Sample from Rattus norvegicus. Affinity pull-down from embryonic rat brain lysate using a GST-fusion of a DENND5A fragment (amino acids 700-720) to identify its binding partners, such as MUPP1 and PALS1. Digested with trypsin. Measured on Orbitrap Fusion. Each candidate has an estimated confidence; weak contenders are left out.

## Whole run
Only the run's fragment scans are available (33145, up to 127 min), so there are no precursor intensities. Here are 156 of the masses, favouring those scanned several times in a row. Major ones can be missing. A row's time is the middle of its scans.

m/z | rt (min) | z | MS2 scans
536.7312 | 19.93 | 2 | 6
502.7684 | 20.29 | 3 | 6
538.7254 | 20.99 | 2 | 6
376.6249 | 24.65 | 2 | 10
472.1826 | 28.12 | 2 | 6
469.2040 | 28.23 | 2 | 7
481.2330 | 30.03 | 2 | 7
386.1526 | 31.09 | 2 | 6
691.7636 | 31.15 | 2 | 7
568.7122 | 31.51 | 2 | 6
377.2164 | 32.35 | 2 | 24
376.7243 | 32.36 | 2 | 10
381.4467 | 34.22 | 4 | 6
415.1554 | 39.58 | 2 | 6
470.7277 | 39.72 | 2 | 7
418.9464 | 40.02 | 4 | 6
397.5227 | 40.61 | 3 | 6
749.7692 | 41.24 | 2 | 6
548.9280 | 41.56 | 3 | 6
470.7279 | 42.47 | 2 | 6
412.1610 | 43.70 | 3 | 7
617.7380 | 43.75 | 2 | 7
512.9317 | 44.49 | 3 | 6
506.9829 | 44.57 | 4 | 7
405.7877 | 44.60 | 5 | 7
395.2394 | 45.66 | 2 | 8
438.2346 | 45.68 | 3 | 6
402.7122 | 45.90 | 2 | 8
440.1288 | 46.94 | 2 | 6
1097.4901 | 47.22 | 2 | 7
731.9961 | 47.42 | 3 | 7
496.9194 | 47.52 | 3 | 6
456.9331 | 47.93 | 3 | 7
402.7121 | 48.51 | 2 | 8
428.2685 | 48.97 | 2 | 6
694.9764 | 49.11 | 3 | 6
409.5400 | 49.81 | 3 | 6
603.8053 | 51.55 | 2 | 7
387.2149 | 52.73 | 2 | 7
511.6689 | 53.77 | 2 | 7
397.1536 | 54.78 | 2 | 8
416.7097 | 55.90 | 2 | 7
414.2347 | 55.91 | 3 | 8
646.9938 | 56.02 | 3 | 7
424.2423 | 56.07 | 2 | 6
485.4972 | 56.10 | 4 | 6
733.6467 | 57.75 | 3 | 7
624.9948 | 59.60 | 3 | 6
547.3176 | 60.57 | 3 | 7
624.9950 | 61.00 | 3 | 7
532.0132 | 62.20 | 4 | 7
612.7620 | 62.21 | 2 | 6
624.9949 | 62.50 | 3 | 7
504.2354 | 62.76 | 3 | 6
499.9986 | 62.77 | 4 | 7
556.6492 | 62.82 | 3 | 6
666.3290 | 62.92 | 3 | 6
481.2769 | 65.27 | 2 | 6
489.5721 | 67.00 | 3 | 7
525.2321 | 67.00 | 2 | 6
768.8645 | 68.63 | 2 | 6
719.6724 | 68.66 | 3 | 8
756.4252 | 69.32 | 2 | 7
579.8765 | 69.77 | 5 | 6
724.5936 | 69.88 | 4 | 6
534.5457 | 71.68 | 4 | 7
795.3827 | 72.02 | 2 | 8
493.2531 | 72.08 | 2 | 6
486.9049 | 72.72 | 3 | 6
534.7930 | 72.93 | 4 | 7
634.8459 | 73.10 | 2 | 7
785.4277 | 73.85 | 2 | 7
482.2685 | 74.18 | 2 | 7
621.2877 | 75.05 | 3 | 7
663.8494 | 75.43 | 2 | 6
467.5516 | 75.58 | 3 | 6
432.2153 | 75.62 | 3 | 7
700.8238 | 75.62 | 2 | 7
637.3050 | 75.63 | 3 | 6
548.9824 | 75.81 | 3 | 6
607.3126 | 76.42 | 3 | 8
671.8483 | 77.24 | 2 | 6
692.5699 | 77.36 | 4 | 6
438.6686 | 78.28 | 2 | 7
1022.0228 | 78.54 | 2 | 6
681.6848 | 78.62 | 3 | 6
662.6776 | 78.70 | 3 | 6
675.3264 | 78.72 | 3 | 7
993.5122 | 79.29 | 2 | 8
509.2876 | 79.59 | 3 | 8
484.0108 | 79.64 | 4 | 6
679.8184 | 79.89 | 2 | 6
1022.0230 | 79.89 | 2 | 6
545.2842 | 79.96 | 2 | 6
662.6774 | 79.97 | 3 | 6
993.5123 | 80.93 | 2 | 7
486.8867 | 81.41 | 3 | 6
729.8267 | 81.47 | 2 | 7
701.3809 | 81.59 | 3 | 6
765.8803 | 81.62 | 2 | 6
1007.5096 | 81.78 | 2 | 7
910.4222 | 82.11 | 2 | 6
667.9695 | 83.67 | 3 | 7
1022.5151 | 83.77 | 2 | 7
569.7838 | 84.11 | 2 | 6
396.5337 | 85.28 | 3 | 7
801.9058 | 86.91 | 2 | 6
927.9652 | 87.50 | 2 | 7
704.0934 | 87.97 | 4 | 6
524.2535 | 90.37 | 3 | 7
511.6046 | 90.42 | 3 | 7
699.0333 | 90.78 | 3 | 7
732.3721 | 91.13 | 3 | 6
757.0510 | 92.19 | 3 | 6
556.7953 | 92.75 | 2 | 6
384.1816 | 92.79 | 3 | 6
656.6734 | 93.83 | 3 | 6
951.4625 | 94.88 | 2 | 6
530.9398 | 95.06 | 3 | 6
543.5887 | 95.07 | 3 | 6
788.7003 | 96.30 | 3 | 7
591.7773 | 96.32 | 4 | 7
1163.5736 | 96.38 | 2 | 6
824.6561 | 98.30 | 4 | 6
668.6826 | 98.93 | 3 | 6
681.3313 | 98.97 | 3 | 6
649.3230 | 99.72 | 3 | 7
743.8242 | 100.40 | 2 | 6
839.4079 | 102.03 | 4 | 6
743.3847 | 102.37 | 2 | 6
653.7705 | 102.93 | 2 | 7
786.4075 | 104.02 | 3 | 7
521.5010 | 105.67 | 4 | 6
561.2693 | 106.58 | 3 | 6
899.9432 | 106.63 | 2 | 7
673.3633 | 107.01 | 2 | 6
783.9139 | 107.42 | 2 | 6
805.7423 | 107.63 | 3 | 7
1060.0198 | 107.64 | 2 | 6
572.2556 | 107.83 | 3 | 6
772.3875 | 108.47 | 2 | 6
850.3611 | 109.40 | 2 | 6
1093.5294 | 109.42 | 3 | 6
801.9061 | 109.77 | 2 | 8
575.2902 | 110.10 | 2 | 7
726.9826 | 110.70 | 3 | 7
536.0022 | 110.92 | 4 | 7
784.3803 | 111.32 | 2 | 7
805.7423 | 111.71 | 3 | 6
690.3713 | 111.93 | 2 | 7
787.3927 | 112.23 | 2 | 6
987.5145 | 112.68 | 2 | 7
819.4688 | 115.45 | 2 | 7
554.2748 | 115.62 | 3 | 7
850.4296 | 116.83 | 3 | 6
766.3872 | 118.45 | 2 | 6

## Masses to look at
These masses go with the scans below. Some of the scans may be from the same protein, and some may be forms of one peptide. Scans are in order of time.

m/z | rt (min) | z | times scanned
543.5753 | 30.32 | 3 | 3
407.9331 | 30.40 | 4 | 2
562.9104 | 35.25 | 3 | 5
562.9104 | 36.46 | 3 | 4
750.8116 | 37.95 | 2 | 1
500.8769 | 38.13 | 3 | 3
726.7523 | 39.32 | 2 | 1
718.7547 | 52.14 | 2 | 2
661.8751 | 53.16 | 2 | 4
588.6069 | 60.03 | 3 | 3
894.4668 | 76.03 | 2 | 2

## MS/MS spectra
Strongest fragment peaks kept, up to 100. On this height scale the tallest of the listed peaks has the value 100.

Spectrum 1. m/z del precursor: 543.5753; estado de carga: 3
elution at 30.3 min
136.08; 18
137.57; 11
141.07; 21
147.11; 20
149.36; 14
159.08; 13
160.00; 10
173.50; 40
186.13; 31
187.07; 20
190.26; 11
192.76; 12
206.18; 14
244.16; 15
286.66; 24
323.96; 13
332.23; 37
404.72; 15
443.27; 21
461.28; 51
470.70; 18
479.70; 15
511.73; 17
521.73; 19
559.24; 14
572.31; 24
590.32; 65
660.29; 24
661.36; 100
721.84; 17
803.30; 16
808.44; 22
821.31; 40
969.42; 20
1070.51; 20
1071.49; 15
Sequence: ADDKETC(+58.01)FAEEGKK 0.99
Ion assignments: y1 147.11 | a2 159.08 | int. GK 186.13 | b2 187.07 | y5-18^2 286.66 | y3 332.23 | y7^2 404.72 | y4-18 443.27 | y4 461.28 | b5 559.24 | y5-18 572.31 | y5 590.32 | b6 660.29 | y6 661.36 | y12^2 721.84 | b7-18 803.30 | y7 808.44 | b7 821.31 | y9 1070.51

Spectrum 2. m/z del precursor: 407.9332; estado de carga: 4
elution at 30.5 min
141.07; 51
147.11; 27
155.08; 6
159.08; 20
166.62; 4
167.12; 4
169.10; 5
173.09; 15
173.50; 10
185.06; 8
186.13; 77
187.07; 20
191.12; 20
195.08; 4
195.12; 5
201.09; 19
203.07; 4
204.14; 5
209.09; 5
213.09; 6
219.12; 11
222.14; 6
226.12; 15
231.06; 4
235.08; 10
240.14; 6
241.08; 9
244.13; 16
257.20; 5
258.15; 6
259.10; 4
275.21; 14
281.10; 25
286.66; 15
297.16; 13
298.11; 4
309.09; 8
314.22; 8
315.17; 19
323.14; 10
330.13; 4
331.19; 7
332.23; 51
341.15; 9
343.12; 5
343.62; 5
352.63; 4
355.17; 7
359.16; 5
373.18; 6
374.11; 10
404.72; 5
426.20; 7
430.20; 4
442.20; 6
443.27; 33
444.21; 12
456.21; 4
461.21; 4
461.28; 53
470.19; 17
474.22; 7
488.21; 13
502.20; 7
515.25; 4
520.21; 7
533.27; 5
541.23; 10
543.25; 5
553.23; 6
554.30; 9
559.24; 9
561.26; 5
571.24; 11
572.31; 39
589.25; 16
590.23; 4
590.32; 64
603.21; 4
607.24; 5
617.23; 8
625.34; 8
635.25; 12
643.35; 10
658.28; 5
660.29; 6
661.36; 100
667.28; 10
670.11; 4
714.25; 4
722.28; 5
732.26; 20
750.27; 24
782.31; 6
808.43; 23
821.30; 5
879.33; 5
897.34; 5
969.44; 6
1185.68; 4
Same neutral mass as scan 1, in a different charge state and at about the same time. Recurring here: that scan's b7, y1, y3, y4, y5, y6, y7 and y7^2.
Sequence: ADDKETC(+58.01)FAEEGKK 0.99
Ion assignments: y1 147.11 | a2 159.08 | y3^2 166.62 | int. AE-28 173.09 | int. GK 186.13 | b2 187.07 | int. FA-28 191.12 | int. AE 201.09 | int. DD-28 203.07 | int. FA 219.12 | y4-18^2 222.14 | int. DD 231.06 | int. KE-18 240.14 | int. EE-18 241.08 | int. DK 244.13 | y2-18 257.20 | int. KE 258.15 | int. EE 259.10 | y2 275.21 | int. C(+58.01)F-28 281.10 | y5-18^2 286.66 | int. EGK-18 297.16 | int. C(+58.01)F 309.09 | y3-18 314.22 | int. EGK 315.17 | int. AEE 330.13 | y6^2 331.19 | y3 332.23 | int. DKE-18 355.17 | int. DDK 359.16 | int. DKE 373.18 | y7^2 404.72 | b4 430.20 | y4-18 443.27 | int. EEGK 444.21 | y4 461.28 | int. DKET 474.22 | int. DDKE 488.21 | b9^2 520.21 | b5-18 541.23 | b5 559.24 | y5-18 572.31 | y5 590.32 | y6-18 643.35 | b6 660.29 | y6 661.36 | y7 808.43 | b7 821.30

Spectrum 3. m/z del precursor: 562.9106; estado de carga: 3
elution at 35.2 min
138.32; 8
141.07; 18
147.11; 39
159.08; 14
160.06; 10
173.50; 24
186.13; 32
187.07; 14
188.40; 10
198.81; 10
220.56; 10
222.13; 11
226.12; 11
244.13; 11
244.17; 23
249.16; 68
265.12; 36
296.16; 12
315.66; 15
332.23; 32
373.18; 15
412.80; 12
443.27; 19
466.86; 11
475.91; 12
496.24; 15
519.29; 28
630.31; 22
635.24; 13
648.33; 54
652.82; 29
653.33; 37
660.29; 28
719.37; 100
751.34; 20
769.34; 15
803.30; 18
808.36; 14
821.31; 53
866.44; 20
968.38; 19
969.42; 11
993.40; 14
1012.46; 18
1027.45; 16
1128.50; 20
Sequence: ADDKETC(+58.01)FAEEGK(+58.01)K 0.45 or something unlisted 0.55
Ion assignments: y1 147.11 | a2 159.08 | b2 187.07 | int. DK 244.13 | y5-18^2 315.66 | int. DKE 373.18 | y4 519.29 | y5 648.33 | b6 660.29 | y6 719.37 | b7-18 803.30 | y13^2 808.36 | b7 821.31 | y7 866.44 | b8 968.38 | y8 1027.45 | y9 1128.50

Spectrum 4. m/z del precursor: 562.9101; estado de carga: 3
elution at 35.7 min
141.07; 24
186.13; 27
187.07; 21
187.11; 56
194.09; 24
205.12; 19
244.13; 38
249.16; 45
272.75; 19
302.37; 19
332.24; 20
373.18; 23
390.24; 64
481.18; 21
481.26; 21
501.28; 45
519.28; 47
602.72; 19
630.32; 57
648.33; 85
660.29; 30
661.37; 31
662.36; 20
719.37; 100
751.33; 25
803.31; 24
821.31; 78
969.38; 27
Relative to scan 1, this peptide measures about 58.00 Da heavier. Shared peaks include that scan's b2, b6 and b7. Moved by the same mass: that scan's y1 to 205.12, y3 to 390.24, y4 to 519.28, y5 to 648.33, y6 to 719.37.
Sequence: ADDKETC(+58.01)FAEEGKK(+58.01) 0.70 or something unlisted 0.30
Ion assignments: int. GK 186.13 | b2 187.07 | y3-17^2 187.11 | y1 205.12 | int. DK 244.13 | int. DKE 373.18 | y3 390.24 | y4-18 501.28 | y4 519.28 | y5-18 630.32 | y5 648.33 | b6 660.29 | y6 719.37 | b7-18 803.31 | b7 821.31

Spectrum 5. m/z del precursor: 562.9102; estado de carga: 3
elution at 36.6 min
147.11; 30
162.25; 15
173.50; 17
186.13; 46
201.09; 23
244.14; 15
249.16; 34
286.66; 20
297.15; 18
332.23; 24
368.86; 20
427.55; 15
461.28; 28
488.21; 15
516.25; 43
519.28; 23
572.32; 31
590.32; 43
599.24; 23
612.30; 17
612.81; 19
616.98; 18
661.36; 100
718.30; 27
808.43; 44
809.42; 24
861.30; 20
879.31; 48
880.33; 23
Compared with scan 1, this peptide measures about 58.00 Da heavier. Recurring here: scan 1's y1, y3, y4, y5, y6 and y7. Moved by the same mass: scan 1's b6 to 718.30, b7 to 879.31.
Sequence: ADDK(+58.01)ETC(+58.01)FAEEGKK 0.60 or (+58.01)-ADDKETC(+58.01)FAEEGKK 0.10 or something unlisted 0.30
The doubt is over which residue is modified.
Ion assignments (best match): y1 147.11 | int. GK 186.13 | int. AE 201.09 | y5-18^2 286.66 | y3 332.23 | y4 461.28 | b4 488.21 | y5-18 572.32 | y5 590.32 | b5-18 599.24 | y6 661.36 | b6 718.30 | y7 808.43 | b7-18 861.30 | b7 879.31

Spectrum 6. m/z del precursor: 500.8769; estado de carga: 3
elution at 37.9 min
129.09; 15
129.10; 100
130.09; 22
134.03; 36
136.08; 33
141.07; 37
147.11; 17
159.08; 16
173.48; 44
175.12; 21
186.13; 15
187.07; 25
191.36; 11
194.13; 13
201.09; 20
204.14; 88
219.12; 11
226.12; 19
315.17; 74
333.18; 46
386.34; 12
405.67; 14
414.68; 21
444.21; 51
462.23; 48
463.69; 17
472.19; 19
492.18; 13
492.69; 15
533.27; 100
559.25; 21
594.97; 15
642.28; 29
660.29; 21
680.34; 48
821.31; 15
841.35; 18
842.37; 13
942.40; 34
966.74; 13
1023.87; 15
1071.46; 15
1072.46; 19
Relative to scan 2, the neutral mass is about 128.09 Da lighter. Shared peaks include scan 2's b2, b5, b6, b7 and y1. Shifted by that mass: that scan's y3 to 204.14 (y2 here), y4 to 333.18 (y3 here), y5 to 462.23 (y4 here), y6 to 533.27 (y5 here), y7 to 680.34 (y6 here).
Sequence: ADDKETC(+58.01)FAEEGK 0.99
Ion assignments: y1-18 129.10 | y1-17 130.09 | y1 147.11 | a2 159.08 | y2-18 186.13 | b2 187.07 | int. AE 201.09 | y2 204.14 | int. FA 219.12 | y3-18 315.17 | y3 333.18 | y4-18 444.21 | y4 462.23 | y5 533.27 | b5 559.25 | b6-18 642.28 | b6 660.29 | y6 680.34 | b7 821.31 | y7 841.35 | y8 942.40 | y9 1071.46 | y9 13C 1072.46

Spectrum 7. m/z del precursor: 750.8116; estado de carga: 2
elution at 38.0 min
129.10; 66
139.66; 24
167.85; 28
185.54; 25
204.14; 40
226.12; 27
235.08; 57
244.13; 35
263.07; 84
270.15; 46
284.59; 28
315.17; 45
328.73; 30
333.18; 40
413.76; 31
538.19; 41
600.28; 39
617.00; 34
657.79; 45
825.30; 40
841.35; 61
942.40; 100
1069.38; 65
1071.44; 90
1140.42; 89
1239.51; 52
Same neutral mass as scan 6, in a different charge state and at about the same time. Recurring here: scan 6's y2, y3, y7, y8 and y9.
Sequence: ADDKETC(+58.01)FAEEGK 0.99
Ion assignments: y1-18 129.10 | y2 204.14 | y3-18 315.17 | y3 333.18 | y10^2 600.28 | y11^2 657.79 | y7 841.35 | y8 942.40 | y9 1071.44

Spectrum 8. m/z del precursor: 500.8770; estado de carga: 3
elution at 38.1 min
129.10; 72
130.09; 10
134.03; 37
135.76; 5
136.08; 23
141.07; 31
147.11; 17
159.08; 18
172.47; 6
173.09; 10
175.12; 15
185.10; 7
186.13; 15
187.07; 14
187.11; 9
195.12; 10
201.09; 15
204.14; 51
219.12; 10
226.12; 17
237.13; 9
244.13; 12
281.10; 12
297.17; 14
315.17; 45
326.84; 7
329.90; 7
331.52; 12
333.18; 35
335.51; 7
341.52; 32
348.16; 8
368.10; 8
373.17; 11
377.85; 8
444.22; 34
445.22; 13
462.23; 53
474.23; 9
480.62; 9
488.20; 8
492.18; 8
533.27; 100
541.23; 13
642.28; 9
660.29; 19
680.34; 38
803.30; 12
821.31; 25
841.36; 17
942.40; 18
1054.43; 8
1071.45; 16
The same precursor as scan 6 and at about the same time. Recurring here: scan 6's y2, y3, y4, y5, y6, y7, y8 and y9.
Sequence: ADDKETC(+58.01)FAEEGK 0.99
Ion assignments: y1-18 129.10 | y1-17 130.09 | y1 147.11 | a2 159.08 | int. AE-28 173.09 | y2-18 186.13 | b2 187.07 | y2-17 187.11 | int. AE 201.09 | y2 204.14 | int. FA 219.12 | int. DK 244.13 | y3-18 315.17 | y3 333.18 | y4-18 444.22 | y4 462.23 | int. DKET 474.23 | int. DDKE 488.20 | y5 533.27 | b5-18 541.23 | b6-18 642.28 | b6 660.29 | y6 680.34 | b7-18 803.30 | b7 821.31 | y7 841.36 | y8 942.40 | y9 1071.45

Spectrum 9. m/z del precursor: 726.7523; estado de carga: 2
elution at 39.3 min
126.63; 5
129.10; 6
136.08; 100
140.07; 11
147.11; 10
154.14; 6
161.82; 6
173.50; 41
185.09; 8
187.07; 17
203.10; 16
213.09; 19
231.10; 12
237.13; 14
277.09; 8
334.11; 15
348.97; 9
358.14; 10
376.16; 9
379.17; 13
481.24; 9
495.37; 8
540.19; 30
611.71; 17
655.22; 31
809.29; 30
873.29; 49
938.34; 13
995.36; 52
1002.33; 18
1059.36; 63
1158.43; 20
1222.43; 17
Sequence: ETYGEM(+15.99)ADC(+58.01)C(+58.01)AK 0.99
Ion assignments: y1-18 129.10 | immonium Y 136.08 | y1 147.11 | int. GE 187.07 | a2 203.10 | b2-18 213.09 | b2 231.10 | int. GEM(+15.99) 334.11 | b3-18 376.16 | y3 379.17 | y4 540.19 | y10^2 611.71 | y5 655.22 | y7-64 809.29 | y7 873.29 | y8-64 938.34 | y9-64 995.36 | y8 1002.33 | y9 1059.36 | y10-64 1158.43 | y10 1222.43

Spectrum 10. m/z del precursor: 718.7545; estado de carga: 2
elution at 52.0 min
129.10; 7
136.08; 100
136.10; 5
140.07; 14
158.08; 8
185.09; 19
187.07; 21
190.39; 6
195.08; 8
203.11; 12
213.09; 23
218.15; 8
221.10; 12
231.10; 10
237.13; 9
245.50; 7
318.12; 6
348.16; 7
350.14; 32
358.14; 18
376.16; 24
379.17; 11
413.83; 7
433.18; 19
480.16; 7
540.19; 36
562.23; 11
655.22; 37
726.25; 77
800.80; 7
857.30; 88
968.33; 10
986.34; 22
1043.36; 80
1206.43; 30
Compared with scan 9, this peptide measures about 16.00 Da lighter. Shared peaks include that scan's b2, y3, y4 and y5. Moved by the same mass: that scan's y7 to 857.30, y8 to 986.34, y9 to 1043.36, y10 to 1206.43.
Sequence: ETYGEMADC(+58.01)C(+58.01)AK 0.99
Ion assignments: y1-18 129.10 | immonium Y 136.08 | int. GE 187.07 | a2 203.11 | b2-18 213.09 | y2 218.15 | int. YG 221.10 | b2 231.10 | int. GEM 318.12 | int. YGE 350.14 | b3-18 376.16 | y3 379.17 | b4-18 433.18 | y4 540.19 | b5-18 562.23 | y5 655.22 | y6 726.25 | y7 857.30 | y8-18 968.33 | y8 986.34 | y9 1043.36 | y10 1206.43

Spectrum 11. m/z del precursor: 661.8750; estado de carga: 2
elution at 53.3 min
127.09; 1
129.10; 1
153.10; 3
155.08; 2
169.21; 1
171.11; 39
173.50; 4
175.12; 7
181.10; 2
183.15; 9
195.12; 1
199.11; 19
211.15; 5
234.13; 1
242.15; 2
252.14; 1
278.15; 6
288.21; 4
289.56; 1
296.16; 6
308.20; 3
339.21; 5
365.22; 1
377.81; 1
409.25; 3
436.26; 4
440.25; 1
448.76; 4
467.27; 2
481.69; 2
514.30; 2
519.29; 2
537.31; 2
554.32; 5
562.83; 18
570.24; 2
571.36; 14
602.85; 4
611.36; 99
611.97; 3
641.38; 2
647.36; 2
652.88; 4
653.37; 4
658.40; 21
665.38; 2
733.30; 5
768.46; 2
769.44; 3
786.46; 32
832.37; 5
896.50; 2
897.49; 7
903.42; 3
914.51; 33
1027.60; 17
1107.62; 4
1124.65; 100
Sequence: TPPLQQSPSVIR 0.99
Ion assignments: a2 171.11 | y1 175.12 | b2-18 181.10 | int. PL-28 183.15 | int. PP 195.12 | b2 199.11 | int. PL 211.15 | int. LQ 242.15 | b3-18 278.15 | y2 288.21 | b3 296.16 | int. PPL 308.20 | int. PLQ 339.21 | b4 409.25 | int. PPLQ 436.26 | y8-18^2 448.76 | int. PLQQ 467.27 | b5-18 519.29 | b5 537.31 | y10-17^2 554.32 | y10^2 562.83 | y5 571.36 | y11-17^2 602.85 | y11^2 611.36 | b6-18 647.36 | precursor-18^2 652.88 | precursor-17^2 653.37 | y6 658.40 | y7-17 769.44 | y7 786.46 | y8-18 896.50 | y8-17 897.49 | y8 914.51 | y9 1027.60 | y10-17 1107.62 | y10 1124.65

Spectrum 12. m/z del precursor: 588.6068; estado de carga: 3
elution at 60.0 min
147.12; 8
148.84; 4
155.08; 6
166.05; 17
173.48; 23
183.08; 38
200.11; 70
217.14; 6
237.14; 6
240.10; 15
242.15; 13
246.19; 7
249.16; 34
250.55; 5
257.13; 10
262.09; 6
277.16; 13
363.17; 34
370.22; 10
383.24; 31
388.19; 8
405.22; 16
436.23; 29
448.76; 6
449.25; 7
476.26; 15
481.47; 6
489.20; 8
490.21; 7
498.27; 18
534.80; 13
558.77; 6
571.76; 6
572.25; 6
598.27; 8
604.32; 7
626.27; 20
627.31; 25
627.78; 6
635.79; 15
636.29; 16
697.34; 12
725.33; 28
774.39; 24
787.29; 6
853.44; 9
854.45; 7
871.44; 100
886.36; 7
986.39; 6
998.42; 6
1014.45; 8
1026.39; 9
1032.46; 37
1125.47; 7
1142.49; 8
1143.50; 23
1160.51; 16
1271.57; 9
Sequence: AQYLQQC(+58.01)PFEDHVK 0.99
Ion assignments: y1 147.12 | b2-17 183.08 | b2 200.11 | int. HV 237.14 | int. LQ 242.15 | y2 246.19 | int. YL-28 249.16 | int. QQ 257.13 | int. YL 277.16 | b3 363.17 | int. LQQ 370.22 | y3 383.24 | int. QYL 405.22 | y7^2 436.23 | b4 476.26 | int. PFED 489.20 | y4 498.27 | y9-18^2 571.76 | y9-17^2 572.25 | b5 604.32 | int. PFEDH 626.27 | y10-18^2 635.79 | y10-17^2 636.29 | int. PFEDHV 725.33 | y6 774.39 | y7-18 853.44 | y7 871.44 | y8-18 1014.45 | y8 1032.46 | y9-17 1143.50 | y9 1160.51

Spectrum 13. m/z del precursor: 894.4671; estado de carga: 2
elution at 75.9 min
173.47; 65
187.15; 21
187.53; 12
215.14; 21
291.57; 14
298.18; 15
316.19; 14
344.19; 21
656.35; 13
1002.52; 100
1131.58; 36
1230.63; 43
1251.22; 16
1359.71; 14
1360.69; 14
Sequence: TITLEVEPSDTIENVK 0.85 or something unlisted 0.15
Source protein: Ubiquitin-ribosomal protein eL40 fusion protein (Uba52, P62986) (or a close relative)
Ion assignments: a2 187.15 | b2 215.14 | b3-18 298.18 | b3 316.19 | y9 1002.52 | y11 1230.63

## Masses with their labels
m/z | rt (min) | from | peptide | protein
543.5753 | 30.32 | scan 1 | ADDKETC(+58.01)FAEEGKK | -
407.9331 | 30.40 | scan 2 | ADDKETC(+58.01)FAEEGKK | -
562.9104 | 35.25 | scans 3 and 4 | ADDKETC(+58.01)FAEEGKK(+58.01) (uncertain) | -
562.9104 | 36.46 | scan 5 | ADDK(+58.01)ETC(+58.01)FAEEGKK (uncertain) | -
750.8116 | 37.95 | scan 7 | ADDKETC(+58.01)FAEEGK | -
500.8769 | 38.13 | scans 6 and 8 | ADDKETC(+58.01)FAEEGK | -
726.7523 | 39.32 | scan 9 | ETYGEM(+15.99)ADC(+58.01)C(+58.01)AK | -
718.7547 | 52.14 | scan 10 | ETYGEMADC(+58.01)C(+58.01)AK | -
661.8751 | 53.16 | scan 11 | TPPLQQSPSVIR | -
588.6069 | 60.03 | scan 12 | AQYLQQC(+58.01)PFEDHVK | -
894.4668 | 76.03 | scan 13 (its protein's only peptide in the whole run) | TITLEVEPSDTIENVK | Uba52 (or a close relative) (rests on one peptide)